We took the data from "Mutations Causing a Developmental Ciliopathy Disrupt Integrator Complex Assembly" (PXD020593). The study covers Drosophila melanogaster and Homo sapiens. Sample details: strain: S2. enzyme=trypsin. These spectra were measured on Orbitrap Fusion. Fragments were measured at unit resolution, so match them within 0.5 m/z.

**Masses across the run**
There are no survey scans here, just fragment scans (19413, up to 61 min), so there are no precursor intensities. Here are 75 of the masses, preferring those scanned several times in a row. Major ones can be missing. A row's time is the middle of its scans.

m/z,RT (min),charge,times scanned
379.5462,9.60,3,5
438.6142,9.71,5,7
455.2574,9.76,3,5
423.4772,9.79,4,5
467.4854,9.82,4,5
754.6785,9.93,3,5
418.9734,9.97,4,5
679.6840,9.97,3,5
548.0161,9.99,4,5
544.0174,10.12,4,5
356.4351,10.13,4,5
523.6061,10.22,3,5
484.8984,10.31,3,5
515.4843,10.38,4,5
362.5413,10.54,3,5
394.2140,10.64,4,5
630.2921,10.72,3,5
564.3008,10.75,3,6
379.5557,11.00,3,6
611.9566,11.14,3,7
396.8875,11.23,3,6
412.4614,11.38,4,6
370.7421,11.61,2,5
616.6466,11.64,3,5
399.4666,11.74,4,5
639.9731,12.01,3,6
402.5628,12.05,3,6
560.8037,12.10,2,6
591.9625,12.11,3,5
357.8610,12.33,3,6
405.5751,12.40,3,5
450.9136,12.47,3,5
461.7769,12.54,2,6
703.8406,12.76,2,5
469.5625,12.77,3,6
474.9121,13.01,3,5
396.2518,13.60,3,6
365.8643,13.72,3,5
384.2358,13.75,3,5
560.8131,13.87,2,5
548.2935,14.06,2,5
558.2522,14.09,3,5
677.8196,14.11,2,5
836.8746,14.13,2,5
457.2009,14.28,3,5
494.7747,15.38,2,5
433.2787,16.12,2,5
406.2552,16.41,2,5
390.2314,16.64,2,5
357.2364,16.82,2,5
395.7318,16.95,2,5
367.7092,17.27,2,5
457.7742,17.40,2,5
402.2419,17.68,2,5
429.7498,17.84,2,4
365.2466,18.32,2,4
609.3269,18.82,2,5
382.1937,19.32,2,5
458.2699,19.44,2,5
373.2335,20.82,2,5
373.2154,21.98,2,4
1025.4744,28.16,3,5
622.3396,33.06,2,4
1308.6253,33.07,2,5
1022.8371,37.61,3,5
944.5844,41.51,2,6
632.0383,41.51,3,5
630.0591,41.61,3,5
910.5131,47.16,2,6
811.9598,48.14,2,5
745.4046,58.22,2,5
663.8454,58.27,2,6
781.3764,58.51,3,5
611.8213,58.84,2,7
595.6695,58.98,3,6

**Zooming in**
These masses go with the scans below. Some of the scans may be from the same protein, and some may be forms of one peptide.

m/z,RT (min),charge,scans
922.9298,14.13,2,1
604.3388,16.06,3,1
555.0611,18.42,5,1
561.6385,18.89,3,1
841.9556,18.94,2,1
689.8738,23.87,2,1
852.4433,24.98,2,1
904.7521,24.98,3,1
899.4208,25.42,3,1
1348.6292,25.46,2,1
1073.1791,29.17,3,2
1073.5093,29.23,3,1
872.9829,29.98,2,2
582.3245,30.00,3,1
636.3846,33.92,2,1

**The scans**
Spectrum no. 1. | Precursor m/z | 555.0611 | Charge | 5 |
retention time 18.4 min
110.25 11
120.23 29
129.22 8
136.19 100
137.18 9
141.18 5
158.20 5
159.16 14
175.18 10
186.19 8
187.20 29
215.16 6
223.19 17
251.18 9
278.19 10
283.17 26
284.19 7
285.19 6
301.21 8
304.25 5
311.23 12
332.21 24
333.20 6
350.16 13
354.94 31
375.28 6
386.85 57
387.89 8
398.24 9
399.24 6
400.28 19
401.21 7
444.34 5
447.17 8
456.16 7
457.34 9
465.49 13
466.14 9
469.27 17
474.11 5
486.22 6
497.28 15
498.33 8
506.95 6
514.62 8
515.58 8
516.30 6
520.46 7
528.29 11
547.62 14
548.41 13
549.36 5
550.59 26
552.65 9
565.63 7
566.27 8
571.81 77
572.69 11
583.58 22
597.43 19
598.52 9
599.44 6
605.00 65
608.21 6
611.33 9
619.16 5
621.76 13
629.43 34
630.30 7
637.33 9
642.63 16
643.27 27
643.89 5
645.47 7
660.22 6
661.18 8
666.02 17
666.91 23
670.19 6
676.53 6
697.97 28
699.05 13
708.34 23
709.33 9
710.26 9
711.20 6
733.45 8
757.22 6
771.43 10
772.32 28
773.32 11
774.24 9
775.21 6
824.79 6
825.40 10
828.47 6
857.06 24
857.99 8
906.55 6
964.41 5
Matched peaks: 175.18: y1 +R, 400.28: y3 +PQ, 528.29: y4 +K, 772.32: y6 +PM[+15.9949], 386.85: y6++, 629.43: y11++, 697.97: y12++ +H, 771.43: y13++ +F, 857.06: y15++ +GN, 571.81: y15+++, 906.55: y16++ +V, 605.00: y16+++, 187.20: b2 +VS, 350.16: b3 +Y, 497.28: b4 +F, 660.22: b5 +Y, 332.21: b3-H2O, 159.16: a2, 110.25: immonium H, 120.23: immonium F, 136.19: immonium Y, 401.21: y3 isotope, 773.32: y6 isotope
Best candidate: VSYFYNADVGNFHYGAGHPM[+15.9949]KPQR (99%)
From: Histone deacetylase (HDAC3, Q9VNC2)

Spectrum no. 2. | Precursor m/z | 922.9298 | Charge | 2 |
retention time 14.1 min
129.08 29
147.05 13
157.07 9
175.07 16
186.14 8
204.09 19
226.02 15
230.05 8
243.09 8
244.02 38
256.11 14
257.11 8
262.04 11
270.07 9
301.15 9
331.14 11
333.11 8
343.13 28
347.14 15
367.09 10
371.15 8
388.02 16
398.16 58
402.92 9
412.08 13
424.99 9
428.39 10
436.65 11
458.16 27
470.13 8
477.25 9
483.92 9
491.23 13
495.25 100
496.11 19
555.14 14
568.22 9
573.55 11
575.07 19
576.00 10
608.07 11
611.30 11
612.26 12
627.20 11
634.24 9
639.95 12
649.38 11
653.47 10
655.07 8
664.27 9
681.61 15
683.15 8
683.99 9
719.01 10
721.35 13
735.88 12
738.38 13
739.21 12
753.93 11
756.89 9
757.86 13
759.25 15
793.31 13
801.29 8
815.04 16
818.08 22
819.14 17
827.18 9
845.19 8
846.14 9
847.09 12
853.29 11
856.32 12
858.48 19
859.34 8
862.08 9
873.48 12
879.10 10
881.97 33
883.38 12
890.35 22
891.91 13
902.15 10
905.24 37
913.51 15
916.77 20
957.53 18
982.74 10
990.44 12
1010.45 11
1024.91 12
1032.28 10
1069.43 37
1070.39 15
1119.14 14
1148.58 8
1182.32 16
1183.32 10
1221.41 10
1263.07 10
Matched peaks: 204.09: y2 +GK, 301.15: y3 +P, 398.16: y4 +P, 495.25: y5 +P, 738.38: y7 +NE, 853.29: y8 +D, 1069.43: y10 +SE, 175.07: b2 +SS, 262.04: b3 +S, 1221.41: b12, 129.08: y1-H2O, 477.25: y5-H2O, 721.35: y7-NH3, 157.07: b2-H2O, 244.02: b3-H2O, 343.13: b4-H2O, 759.25: b8-NH3, 333.11: a4, 147.05: y1 or a2, 496.11: y5 isotope, 1070.39: y10 isotope
Best candidate: SSSVSSQISEDNEPPPGK (99%)
From: LD24355p (Dmel\CG3163, Q9W1C8)

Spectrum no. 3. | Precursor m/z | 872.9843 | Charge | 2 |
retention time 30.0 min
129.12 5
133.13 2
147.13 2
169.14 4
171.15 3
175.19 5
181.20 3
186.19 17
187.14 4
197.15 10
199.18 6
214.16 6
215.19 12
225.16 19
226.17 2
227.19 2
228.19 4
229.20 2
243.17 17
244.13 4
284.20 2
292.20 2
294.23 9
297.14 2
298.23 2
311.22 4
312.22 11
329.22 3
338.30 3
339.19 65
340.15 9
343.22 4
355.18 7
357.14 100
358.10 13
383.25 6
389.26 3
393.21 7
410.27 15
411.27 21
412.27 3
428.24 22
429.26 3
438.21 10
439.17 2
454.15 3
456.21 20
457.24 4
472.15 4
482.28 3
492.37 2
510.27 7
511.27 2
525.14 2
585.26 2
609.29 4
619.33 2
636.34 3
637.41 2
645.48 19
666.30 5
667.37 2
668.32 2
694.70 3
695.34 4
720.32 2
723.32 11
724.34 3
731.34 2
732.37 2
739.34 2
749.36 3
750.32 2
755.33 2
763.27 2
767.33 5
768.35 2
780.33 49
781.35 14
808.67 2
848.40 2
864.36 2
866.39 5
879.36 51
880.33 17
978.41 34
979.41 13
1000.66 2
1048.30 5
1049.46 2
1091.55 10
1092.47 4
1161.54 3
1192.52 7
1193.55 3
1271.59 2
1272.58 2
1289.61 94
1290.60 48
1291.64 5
Matched peaks: 175.19: y1 +R, 389.26: y3 +TL, 609.29: y5 +GY, 666.30: y6 +G, 723.32: y7 +G, 780.33: y8 +G, 879.36: y9 +V, 978.41: y10 +V, 1091.55: y11 +L, 1192.52: y12 +T, 1289.61: y13 +P, 645.48: y13++, 243.17: b2 +EL, 357.14: b3 +N, 456.21: b4 +V, 767.33: b7 +PTL, 866.39: b8 +V, 1193.55: b13, 1271.59: y13-H2O, 1272.58: y13-NH3, 225.16: b2-H2O, 339.19: b3-H2O, 438.21: b4-H2O, 749.36: b7-H2O, 848.40: b8-H2O, 215.19: a2, 329.22: a3, 428.24: a4, 358.10: b3 isotope, 457.24: b4 isotope, 667.37: y6 isotope, 724.34: y7 isotope, 768.35: b7 isotope, 781.35: y8 isotope, 880.33: y9 isotope, 979.41: y10 isotope, 1092.47: y11 isotope, 1290.60: y13 isotope
Best candidate: ELNVPTLVVGGGGYTLR (99%)
From: Histone deacetylase (HDAC3, Q9VNC2)

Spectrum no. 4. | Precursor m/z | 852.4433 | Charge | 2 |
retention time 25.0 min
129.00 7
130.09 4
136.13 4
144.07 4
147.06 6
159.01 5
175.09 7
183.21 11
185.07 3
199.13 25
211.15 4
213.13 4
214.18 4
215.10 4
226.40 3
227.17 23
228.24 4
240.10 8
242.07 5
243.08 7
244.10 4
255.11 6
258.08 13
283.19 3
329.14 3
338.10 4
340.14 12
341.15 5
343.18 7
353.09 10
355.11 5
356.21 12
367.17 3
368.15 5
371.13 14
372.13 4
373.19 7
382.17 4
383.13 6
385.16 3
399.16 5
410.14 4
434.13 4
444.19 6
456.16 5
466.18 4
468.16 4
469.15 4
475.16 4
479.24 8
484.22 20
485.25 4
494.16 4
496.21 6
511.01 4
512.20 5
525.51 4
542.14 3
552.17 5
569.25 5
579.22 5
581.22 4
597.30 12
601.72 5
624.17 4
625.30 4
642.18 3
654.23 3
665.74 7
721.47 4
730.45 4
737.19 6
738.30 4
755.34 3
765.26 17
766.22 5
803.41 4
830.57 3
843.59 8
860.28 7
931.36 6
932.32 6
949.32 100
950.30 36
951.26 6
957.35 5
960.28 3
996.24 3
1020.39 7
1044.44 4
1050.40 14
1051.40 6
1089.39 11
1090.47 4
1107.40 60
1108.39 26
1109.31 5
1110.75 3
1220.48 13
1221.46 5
Matched peaks: 175.09: y1 +R, 434.13: y3 +MQ, 581.22: y4 +F, 765.26: y6 +PS, 949.32: y8 +PS, 1050.40: y9 +T, 1107.40: y10 +G, 1220.48: y11 +L, 227.17: b2 +II, 356.21: b3 +E, 484.22: b4 +Q, 597.30: b5 +L, 654.23: b6 +G, 755.34: b7 +T, 931.36: y8-H2O, 1089.39: y10-H2O, 338.10: b3-H2O, 466.18: b4-H2O, 579.22: b5-H2O, 199.13: a2, 456.16: a4, 569.25: a5, 843.59: p-H2O++, 485.25: b4 isotope, 766.22: y6 isotope, 950.30: y8 isotope, 1051.40: y9 isotope, 1108.39: y10 isotope, 1221.46: y11 isotope
Best candidate: IIEQLGTPSPSFMQR (99%)
From: Stress-activated protein kinase JNK (bsk, P92208)

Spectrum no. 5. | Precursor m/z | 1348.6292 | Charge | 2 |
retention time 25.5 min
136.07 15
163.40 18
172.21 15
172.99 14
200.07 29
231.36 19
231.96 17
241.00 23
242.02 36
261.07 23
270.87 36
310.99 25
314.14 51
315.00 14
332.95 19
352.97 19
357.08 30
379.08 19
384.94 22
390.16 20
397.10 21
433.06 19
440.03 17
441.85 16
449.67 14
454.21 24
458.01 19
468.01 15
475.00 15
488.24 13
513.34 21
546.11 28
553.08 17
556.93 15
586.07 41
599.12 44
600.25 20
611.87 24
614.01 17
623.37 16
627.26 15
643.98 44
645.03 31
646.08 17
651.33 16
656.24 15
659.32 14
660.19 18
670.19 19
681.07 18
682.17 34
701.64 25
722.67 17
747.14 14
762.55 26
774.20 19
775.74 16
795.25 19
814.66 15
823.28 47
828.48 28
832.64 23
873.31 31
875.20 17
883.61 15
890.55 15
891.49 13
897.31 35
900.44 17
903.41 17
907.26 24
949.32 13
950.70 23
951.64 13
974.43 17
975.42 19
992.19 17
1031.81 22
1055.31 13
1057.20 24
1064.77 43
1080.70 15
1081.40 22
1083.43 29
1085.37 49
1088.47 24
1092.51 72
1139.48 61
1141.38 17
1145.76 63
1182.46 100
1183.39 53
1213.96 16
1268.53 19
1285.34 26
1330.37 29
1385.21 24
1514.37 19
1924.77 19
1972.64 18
Matched peaks: 546.11: y4, 659.32: y5 +L, 774.20: y6 +D, 873.31: y7 +V, 1085.37: y9 +PD, 1182.46: y10 +P, 1139.48: y20++, 556.93: b4, 643.98: b5 +S, 1055.31: b9, 1285.34: b11 +MV, 1514.37: b13 +QT, 1183.39: y10 isotope
Best candidate: MC[+57.0215]QHSPSVQMVQTPPDVDLEELR (99%)
From: Histone deacetylase (HDAC3, Q9VNC2)

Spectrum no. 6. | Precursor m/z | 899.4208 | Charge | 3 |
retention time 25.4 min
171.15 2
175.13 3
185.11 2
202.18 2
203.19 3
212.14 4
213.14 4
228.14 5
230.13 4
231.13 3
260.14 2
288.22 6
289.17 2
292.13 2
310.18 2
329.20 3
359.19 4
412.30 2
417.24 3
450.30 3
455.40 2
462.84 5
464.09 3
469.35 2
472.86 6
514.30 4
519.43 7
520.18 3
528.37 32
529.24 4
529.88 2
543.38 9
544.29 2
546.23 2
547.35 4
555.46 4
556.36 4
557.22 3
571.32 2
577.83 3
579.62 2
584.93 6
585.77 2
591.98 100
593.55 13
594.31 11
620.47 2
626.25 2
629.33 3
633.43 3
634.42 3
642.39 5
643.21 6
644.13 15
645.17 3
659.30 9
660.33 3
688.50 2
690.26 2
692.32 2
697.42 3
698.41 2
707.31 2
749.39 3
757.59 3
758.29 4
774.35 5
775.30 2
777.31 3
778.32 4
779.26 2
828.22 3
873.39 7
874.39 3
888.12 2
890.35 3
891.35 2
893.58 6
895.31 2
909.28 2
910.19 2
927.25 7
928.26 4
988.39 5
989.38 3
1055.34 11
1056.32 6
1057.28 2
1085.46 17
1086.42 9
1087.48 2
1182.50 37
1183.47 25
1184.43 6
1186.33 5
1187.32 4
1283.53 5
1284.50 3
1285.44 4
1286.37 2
The same neutral mass as scan 5, in a different charge state and at about the same time. Shared peaks include that scan's b9, b11, y4, y5, y6, y7, y9 and y10.
Matched peaks: 175.13: y1 +R, 288.22: y2 +L, 417.24: y3 +E, 546.23: y4 +E, 659.30: y5 +L, 774.35: y6 +D, 873.39: y7 +V, 988.39: y8 +D, 1085.46: y9 +P, 543.38: y9++, 1182.50: y10 +P, 591.98: y10++, 1283.53: y11 +T, 292.13: b2 +MC[+57.0215], 644.13: b5 +QHS, 828.22: b7 +PS, 927.25: b8 +V, 1055.34: b9 +Q, 528.37: b9++, 1186.33: b10 +M, 593.55: b10++, 1285.44: b11 +V, 643.21: b11++, 707.31: b12++ +Q, 909.28: b8-H2O, 645.17: b5 isotope, 660.33: y5 isotope, 775.30: y6 isotope, 874.39: y7 isotope, 910.19: b8-H2O isotope, 928.26: b8 isotope, 989.38: y8 isotope, 1056.32: b9 isotope, 1086.42: y9 isotope, 1183.47: y10 isotope, 1187.32: b10 isotope, 1284.50: y11 isotope, 1286.37: b11 isotope
Best candidate: MC[+57.0215]QHSPSVQMVQTPPDVDLEELR (99%)
From: Histone deacetylase (HDAC3, Q9VNC2)

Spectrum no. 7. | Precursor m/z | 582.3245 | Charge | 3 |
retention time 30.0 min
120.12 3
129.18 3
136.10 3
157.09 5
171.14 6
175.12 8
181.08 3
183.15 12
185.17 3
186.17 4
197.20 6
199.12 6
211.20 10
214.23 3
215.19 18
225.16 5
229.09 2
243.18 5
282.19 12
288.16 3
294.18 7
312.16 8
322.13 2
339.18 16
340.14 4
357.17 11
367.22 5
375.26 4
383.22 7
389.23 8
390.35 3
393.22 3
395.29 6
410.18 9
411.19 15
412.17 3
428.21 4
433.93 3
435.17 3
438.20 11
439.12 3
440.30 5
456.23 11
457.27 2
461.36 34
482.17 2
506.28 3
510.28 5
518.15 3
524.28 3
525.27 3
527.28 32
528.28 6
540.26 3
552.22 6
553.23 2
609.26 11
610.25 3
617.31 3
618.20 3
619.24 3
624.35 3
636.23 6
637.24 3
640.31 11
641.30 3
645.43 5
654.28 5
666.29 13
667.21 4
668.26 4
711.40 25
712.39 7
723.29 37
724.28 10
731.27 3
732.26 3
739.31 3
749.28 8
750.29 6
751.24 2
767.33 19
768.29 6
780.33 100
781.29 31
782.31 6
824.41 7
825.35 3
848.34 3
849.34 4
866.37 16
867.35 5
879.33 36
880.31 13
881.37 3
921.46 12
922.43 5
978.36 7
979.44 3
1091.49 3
Same neutral mass as scan 3, at another charge and at about the same time. The peaks in common include that scan's y3, y5, y6, y7, y8, y9, y11 and y13++.
Matched peaks: 175.12: y1 +R, 288.16: y2 +L, 389.23: y3 +T, 552.22: y4 +Y, 609.26: y5 +G, 666.29: y6 +G, 723.29: y7 +G, 780.33: y8 +G, 879.33: y9 +V, 440.30: y9++, 1091.49: y11 +LV, 645.43: y13++ +PT, 357.17: b3 +ELN, 456.23: b4 +V, 654.28: b6 +PT, 767.33: b7 +L, 866.37: b8 +V, 339.18: b3-H2O, 438.20: b4-H2O, 136.10: immonium Y, 390.35: y3 isotope, 457.27: b4 isotope, 610.25: y5 isotope, 667.21: y6 isotope, 724.28: y7 isotope, 768.29: b7 isotope, 781.29: y8 isotope, 867.35: b8 isotope, 880.31: y9 isotope
Best candidate: ELNVPTLVVGGGGYTLR (99%)
From: Histone deacetylase (HDAC3, Q9VNC2)

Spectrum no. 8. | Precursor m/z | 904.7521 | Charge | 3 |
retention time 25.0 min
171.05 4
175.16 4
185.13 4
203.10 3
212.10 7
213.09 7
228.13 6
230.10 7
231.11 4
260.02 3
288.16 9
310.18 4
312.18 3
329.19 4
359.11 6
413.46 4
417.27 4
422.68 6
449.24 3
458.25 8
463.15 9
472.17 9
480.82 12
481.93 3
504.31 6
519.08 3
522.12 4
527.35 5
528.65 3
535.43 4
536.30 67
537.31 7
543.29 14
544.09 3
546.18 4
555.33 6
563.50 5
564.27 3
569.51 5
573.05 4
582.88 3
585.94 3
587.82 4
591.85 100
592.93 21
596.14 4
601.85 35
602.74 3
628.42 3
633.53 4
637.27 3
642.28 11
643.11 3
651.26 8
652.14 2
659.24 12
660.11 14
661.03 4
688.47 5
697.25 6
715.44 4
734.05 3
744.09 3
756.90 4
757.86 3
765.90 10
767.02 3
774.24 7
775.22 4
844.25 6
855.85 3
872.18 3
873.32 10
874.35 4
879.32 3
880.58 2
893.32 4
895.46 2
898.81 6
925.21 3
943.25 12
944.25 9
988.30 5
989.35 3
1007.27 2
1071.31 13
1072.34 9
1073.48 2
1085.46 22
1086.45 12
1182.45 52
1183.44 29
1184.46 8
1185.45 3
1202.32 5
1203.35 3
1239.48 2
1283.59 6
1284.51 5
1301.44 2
Against scan 5, the neutral mass is about 15.99 Da heavier. Shared peaks include that scan's y4, y5, y6, y7, y9 and y10. Moved by the same mass: that scan's b4 to 573.05, b5 to 660.11, b9 to 1071.31, b11 to 1301.44.
Matched peaks: 288.16: y2 +LR, 546.18: y4 +EE, 659.24: y5 +L, 774.24: y6 +D, 873.32: y7 +V, 988.30: y8 +D, 1085.46: y9 +P, 543.29: y9++, 1182.45: y10 +P, 591.85: y10++, 573.05: b4, 660.11: b5 +S, 844.25: b7 +PS, 943.25: b8 +V, 472.17: b8++, 1071.31: b9 +Q, 536.30: b9++, 1202.32: b10 +M, 601.85: b10++, 1301.44: b11 +V, 651.26: b11++, 765.90: b13++ +QT, 925.21: b8-H2O, 463.15: b8-H2O++, 661.03: b5 isotope, 775.22: y6 isotope, 874.35: y7 isotope, 944.25: b8 isotope, 989.35: y8 isotope, 1072.34: b9 isotope, 1086.45: y9 isotope, 1183.44: y10 isotope, 1203.35: b10 isotope
Best candidate: M[+15.9949]C[+57.0215]QHSPSVQMVQTPPDVDLEELR (99%)
From: Histone deacetylase (HDAC3, Q9VNC2)

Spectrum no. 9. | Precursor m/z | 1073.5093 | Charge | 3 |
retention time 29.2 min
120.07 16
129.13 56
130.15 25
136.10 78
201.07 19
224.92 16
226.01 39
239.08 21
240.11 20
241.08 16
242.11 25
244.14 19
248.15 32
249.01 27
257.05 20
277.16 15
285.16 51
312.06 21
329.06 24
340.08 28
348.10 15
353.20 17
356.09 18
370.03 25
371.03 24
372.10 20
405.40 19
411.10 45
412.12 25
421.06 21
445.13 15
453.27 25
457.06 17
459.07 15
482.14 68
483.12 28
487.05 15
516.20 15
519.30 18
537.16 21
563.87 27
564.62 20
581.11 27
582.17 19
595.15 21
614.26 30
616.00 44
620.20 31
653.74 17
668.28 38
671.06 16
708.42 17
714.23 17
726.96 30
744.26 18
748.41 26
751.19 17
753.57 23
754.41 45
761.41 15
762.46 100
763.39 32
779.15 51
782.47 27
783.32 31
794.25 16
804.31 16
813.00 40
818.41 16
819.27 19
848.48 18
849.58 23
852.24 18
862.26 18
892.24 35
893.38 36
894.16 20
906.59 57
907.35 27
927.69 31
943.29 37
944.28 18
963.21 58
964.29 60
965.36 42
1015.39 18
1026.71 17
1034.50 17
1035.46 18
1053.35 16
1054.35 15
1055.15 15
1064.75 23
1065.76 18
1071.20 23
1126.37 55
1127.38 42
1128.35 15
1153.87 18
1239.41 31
Matched peaks: 248.15: y2 +TK, 411.10: y3 +Y, 482.14: y4 +A, 581.11: y5 +V, 668.28: y6 +S, 783.32: y7 +N[+0.9840], 943.29: y8 +C[+57.0215], 762.46: y13++, 813.00: y14++ +T, 862.26: y15++ +V, 285.16: b2 +FH, 487.05: b4 +SD, 244.14: b4++, 616.00: b5 +E, 779.15: b6 +Y, 892.24: b7 +I, 963.21: b8 +A, 1126.37: b9 +Y, 563.87: b9++, 1239.41: b10 +L, 620.20: b10++, 748.41: b12++ +QQ, 848.48: b14++ +VT, 1053.35: y9-H2O, 257.05: a2, 459.07: a4, 751.19: a6, 136.10: immonium Y, 483.12: y4 isotope, 944.28: y8 isotope, 1127.38: b9 isotope
Best candidate: FHSDEYIAYLQQVTPQNIQC[+57.0215]N[+0.9840]SVAYTK (95%)
From: Histone deacetylase (HDAC3, Q9VNC2)

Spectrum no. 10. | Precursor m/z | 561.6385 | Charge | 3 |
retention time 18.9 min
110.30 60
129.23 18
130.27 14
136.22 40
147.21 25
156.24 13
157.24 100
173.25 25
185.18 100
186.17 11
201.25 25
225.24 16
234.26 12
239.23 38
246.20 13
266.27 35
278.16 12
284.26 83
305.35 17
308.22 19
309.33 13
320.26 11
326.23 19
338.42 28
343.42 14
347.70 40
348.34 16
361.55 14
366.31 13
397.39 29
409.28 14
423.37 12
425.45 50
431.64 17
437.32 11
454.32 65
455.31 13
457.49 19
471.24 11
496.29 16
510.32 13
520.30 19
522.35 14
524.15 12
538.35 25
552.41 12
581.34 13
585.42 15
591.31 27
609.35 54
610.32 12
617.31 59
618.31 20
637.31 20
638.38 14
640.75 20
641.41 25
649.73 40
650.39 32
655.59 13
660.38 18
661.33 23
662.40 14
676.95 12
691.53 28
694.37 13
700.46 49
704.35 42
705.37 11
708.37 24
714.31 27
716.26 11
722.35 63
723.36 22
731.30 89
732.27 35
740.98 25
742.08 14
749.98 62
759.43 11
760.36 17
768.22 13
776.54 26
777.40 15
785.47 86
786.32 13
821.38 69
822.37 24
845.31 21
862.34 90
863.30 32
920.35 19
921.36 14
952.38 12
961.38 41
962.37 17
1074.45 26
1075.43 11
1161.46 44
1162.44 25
Matched peaks: 147.21: y1 +K, 397.39: y3 +LH, 454.32: y4 +G, 617.31: y5 +Y, 731.30: y6 +N, 366.31: y6++, 862.34: y7 +M, 431.64: y7++, 961.38: y8 +V, 1074.45: y9 +L, 1161.46: y10 +S, 649.73: y11++ +H, 749.98: y13++ +VT, 785.47: y14++ +A, 185.18: b2 +LA, 522.35: b5 +VTH, 609.35: b6 +S, 305.35: b6++, 722.35: b7 +L, 821.38: b8 +V, 952.38: b9 +M, 714.31: y6-NH3, 591.31: b6-H2O, 157.24: a2, 284.26: y2 or b3, 581.34: y10++ or a6, 700.46: y12++ or b13++, 110.30: immonium H, 136.22: immonium Y, 455.31: y4 isotope, 610.32: b6 isotope, 618.31: y5 isotope, 723.36: b7 isotope, 732.27: y6 isotope, 822.37: b8 isotope, 863.30: y7 isotope, 962.37: y8 isotope, 1075.43: y9 isotope, 1162.44: y10 isotope
Best candidate: LAVTHSLVMNYGLHK (99%)
From: Histone deacetylase (HDAC3, Q9VNC2)

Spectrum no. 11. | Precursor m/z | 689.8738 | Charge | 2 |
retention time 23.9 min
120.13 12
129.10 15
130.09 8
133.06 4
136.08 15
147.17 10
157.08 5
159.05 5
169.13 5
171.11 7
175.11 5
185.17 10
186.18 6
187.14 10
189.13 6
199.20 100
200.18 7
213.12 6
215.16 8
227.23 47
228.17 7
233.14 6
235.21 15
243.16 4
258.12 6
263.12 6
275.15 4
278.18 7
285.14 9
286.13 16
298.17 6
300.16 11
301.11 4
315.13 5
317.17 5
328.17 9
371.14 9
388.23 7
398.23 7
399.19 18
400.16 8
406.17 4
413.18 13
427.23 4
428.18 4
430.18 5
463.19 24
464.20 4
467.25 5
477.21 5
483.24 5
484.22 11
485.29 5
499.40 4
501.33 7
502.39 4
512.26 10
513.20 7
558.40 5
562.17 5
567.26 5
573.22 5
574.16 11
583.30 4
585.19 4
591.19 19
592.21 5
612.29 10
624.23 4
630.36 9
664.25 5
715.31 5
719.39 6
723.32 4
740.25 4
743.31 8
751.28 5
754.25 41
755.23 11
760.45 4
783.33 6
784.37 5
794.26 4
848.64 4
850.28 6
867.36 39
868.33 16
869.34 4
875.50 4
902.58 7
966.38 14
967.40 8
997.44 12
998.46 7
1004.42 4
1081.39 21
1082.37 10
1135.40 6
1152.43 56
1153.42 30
Matched peaks: 147.17: y1 +K, 278.18: y2 +M, 406.17: y3 +Q, 463.19: y4 +G, 591.19: y5 +Q, 754.25: y6 +Y, 867.36: y7 +L, 966.38: y8 +V, 1081.39: y9 +D, 1152.43: y10 +A, 227.23: b2 +II, 298.17: b3 +A, 413.18: b4 +D, 512.26: b5 +V, 129.10: y1-H2O, 573.22: y5-H2O, 574.16: y5-NH3, 850.28: y7-NH3, 199.20: a2, 484.22: a5, 136.08: immonium Y, 464.20: y4 isotope, 592.21: y5 isotope, 755.23: y6 isotope, 868.33: y7 isotope, 967.40: y8 isotope, 1082.37: y9 isotope, 1153.42: y10 isotope
Best candidate: IIADVLYQGQMK (99%)
From: LD24355p (Dmel\CG3163, Q9W1C8)

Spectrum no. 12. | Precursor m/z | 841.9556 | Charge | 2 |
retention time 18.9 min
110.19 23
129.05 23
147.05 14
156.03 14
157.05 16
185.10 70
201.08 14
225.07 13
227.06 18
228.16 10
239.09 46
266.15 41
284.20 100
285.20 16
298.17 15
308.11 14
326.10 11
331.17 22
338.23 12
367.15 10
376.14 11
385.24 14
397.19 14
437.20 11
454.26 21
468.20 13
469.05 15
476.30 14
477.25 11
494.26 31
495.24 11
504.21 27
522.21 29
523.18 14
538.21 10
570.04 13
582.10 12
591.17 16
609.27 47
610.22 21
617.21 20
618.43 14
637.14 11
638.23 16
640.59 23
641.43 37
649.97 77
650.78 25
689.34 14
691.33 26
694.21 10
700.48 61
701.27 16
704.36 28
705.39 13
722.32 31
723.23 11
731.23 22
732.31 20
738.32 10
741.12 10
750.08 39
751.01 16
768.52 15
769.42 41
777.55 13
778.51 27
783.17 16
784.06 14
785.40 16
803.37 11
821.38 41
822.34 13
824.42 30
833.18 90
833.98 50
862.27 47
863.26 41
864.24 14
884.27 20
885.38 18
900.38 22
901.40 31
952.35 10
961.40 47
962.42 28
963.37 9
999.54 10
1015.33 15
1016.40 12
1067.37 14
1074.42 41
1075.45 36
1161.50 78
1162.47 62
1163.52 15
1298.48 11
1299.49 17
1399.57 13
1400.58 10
Same neutral mass as scan 10, at another charge and at about the same time. The peaks in common include that scan's y6, y7, y8, y9, y10, y11++, y13++ and y14++.
Matched peaks: 147.05: y1 +K, 397.19: y3 +LH, 454.26: y4 +G, 617.21: y5 +Y, 731.23: y6 +N, 862.27: y7 +M, 961.40: y8 +V, 1074.42: y9 +L, 1161.50: y10 +S, 1298.48: y11 +H, 649.97: y11++, 750.08: y13++ +VT, 785.40: y14++ +A, 185.10: b2 +LA, 385.24: b4 +VT, 522.21: b5 +H, 609.27: b6 +S, 722.32: b7 +L, 821.38: b8 +V, 952.35: b9 +M, 129.05: y1-H2O, 437.20: y4-NH3, 367.15: b4-H2O, 504.21: b5-H2O, 591.17: b6-H2O, 704.36: b7-H2O, 803.37: b8-H2O, 157.05: a2, 494.26: a5, 266.15: b3-H2O or y2-H2O, 284.20: b3 or y2, 700.48: y12++ or b13++, 1399.57: y12 or b13, 833.18: p-H2O++, 610.22: b6 isotope, 705.39: b7-H2O isotope, 723.23: b7 isotope, 822.34: b8 isotope, 962.42: y8 isotope, 1162.47: y10 isotope
Best candidate: LAVTHSLVMNYGLHK (99%)
From: Histone deacetylase (HDAC3, Q9VNC2)

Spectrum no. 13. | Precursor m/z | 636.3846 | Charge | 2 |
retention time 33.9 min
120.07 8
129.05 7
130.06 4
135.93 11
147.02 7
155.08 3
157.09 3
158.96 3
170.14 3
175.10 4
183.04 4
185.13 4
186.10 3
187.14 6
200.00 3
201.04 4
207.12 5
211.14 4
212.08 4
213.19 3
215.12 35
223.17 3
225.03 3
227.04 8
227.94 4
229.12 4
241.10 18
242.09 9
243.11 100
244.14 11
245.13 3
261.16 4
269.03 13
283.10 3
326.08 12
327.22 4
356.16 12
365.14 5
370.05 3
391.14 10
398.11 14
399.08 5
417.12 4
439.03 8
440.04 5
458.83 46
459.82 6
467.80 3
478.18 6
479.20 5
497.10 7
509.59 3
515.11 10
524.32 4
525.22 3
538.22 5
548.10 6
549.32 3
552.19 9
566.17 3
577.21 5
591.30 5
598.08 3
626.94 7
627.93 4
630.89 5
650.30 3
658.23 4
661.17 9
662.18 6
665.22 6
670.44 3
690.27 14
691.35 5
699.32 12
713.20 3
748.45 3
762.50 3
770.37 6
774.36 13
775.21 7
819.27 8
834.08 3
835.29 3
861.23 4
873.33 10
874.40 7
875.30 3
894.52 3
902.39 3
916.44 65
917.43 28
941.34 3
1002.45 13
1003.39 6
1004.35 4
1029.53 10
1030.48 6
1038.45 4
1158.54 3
Matched peaks: 147.02: y1 +K, 365.14: y3 +FA, 478.18: y4 +L, 591.30: y5 +L, 690.27: y6 +V, 916.44: y8 +PE, 458.83: y8++, 1029.53: y9 +I, 515.11: y9++, 1158.54: y10 +E, 243.11: b2 +IE, 356.16: b3 +I, 129.05: y1-H2O, 200.00: y2-H2O, 201.04: y2-NH3, 225.03: b2-H2O, 215.12: a2, 120.07: immonium F, 691.35: y6 isotope, 917.43: y8 isotope, 1030.48: y9 isotope
Best candidate: IEIPEVLLFAK (99%)
From: Guanine nucleotide-releasing factor 2 (C3G, O77086)

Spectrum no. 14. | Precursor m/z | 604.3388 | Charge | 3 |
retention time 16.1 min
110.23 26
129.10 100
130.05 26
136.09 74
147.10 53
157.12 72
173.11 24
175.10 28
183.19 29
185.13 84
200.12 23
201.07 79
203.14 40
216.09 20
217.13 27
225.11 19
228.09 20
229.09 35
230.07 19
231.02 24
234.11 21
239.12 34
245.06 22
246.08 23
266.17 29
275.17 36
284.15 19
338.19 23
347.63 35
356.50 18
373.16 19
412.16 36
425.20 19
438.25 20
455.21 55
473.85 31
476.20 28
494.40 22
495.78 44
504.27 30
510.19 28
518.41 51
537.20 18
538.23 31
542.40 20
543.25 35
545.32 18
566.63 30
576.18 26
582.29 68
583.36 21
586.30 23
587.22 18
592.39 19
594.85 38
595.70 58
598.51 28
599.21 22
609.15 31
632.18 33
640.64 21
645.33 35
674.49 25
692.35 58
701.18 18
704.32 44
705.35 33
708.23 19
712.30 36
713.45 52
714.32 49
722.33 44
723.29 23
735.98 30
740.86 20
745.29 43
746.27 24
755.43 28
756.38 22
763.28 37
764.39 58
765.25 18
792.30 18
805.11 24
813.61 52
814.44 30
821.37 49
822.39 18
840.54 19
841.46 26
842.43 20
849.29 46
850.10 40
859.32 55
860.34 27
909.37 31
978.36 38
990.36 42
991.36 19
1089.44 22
Relative to scan 12, the neutral mass is about 128.10 Da heavier. Recurring here: that scan's b2, b6, b7, b8 and y1. Shifted by that mass: that scan's y4 to 582.29 (y5 here), y5 to 745.29 (y6 here), y6 to 859.32 (y7 here), y7 to 990.36 (y8 here), y8 to 1089.44 (y9 here).
Matched peaks: 147.10: y1 +K, 275.17: y2 +K, 412.16: y3 +H, 582.29: y5 +GL, 745.29: y6 +Y, 373.16: y6++, 859.32: y7 +N, 990.36: y8 +M, 495.78: y8++, 1089.44: y9 +V, 545.32: y9++, 645.33: y11++ +SL, 764.39: y13++ +TH, 510.19: y13+++, 849.29: y15++ +AV, 185.13: b2 +LA, 284.15: b3 +V, 609.15: b6 +THS, 722.33: b7 +L, 821.37: b8 +V, 266.17: b3-H2O, 157.12: a2, 598.51: p-H2O+++, 136.09: immonium Y, 583.36: y5 isotope, 723.29: b7 isotope, 746.27: y6 isotope, 822.39: b8 isotope, 860.34: y7 isotope, 991.36: y8 isotope
Best candidate: LAVTHSLVMNYGLHKK (99%)
From: Histone deacetylase (HDAC3, Q9VNC2)

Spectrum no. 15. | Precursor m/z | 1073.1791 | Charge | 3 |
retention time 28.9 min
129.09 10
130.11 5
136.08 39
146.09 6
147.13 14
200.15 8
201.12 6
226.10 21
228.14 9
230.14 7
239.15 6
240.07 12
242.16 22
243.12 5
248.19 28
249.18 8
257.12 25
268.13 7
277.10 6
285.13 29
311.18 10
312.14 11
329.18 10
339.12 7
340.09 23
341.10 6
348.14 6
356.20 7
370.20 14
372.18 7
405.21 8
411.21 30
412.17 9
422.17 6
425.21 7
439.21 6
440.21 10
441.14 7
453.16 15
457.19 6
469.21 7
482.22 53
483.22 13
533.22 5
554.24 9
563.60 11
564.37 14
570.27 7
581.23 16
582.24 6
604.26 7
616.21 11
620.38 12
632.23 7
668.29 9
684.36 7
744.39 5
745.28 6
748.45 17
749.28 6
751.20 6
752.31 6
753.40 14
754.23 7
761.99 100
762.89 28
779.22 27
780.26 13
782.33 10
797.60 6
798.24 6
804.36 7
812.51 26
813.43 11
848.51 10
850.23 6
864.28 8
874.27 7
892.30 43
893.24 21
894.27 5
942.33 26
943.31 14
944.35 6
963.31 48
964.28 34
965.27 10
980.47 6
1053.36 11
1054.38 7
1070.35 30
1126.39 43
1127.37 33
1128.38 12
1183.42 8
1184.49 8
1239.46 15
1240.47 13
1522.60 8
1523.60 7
Against scan 9, this peptide measures about 0.99 Da lighter. The peaks in common include scan 9's b14++, y2, y3, y4, y5, y6, y13++ and y14++.
Matched peaks: 147.13: y1 +K, 248.19: y2 +T, 411.21: y3 +Y, 482.22: y4 +A, 581.23: y5 +V, 668.29: y6 +S, 782.33: y7 +N, 942.33: y8 +C[+57.0215], 1070.35: y9 +Q, 1183.42: y10 +I, 1522.60: y13 +PQN, 761.99: y13++, 812.51: y14++ +T, 285.13: b2 +FH, 372.18: b3 +S, 616.21: b5 +DE, 779.22: b6 +Y, 892.30: b7 +I, 963.31: b8 +A, 1126.39: b9 +Y, 563.60: b9++, 1239.46: b10 +L, 620.38: b10++, 684.36: b11++ +Q, 748.45: b12++ +Q, 848.51: b14++ +VT, 129.09: y1-H2O, 230.14: y2-H2O, 1053.36: y9-NH3, 874.27: b7-H2O, 257.12: a2, 751.20: a6, 864.28: a7, 136.08: immonium Y, 412.17: y3 isotope, 483.22: y4 isotope, 582.24: y5 isotope, 780.26: b6 isotope, 893.24: b7 isotope, 943.31: y8 isotope, 964.28: b8 isotope, 1054.38: y9-NH3 isotope, 1127.37: b9 isotope, 1240.47: b10 isotope, 1523.60: y13 isotope
Best candidate: FHSDEYIAYLQQVTPQNIQC[+57.0215]NSVAYTK (99%)
From: Histone deacetylase (HDAC3, Q9VNC2)

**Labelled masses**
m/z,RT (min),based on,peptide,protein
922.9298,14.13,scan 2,SSSVSSQISEDNEPPPGK,LD24355p (Q9W1C8)
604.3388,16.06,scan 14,LAVTHSLVMNYGLHKK,HDAC3
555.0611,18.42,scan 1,VSYFYNADVGNFHYGAGHPM[+15.9949]KPQR,HDAC3
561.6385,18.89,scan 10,LAVTHSLVMNYGLHK,HDAC3
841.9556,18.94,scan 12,LAVTHSLVMNYGLHK,HDAC3
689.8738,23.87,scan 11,IIADVLYQGQMK,LD24355p (Q9W1C8)
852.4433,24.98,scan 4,IIEQLGTPSPSFMQR,bsk
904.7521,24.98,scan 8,M[+15.9949]C[+57.0215]QHSPSVQMVQTPPDVDLEELR,HDAC3
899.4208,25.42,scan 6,MC[+57.0215]QHSPSVQMVQTPPDVDLEELR,HDAC3
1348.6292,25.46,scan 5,MC[+57.0215]QHSPSVQMVQTPPDVDLEELR,HDAC3
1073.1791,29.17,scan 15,FHSDEYIAYLQQVTPQNIQC[+57.0215]NSVAYTK,HDAC3
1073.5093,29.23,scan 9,FHSDEYIAYLQQVTPQNIQC[+57.0215]N[+0.9840]SVAYTK,HDAC3
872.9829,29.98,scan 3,ELNVPTLVVGGGGYTLR,HDAC3
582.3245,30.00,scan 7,ELNVPTLVVGGGGYTLR,HDAC3
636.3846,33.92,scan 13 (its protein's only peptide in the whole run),IEIPEVLLFAK,C3G (rests on one peptide)

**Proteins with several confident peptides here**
- Scans 1, 3, 5, 6, 7, 8, 9, 10, 12, 14 and 15: 6 peptides of Histone deacetylase (HDAC3, Q9VNC2). These scans cover residues 6-45, 62-88, 290-306 and 373-395 of its 438 residues.
- Scans 2 and 11: 2 peptides of LD24355p (Dmel\CG3163, Q9W1C8). These scans cover residues 261-278 and 332-343 of its 368 residues.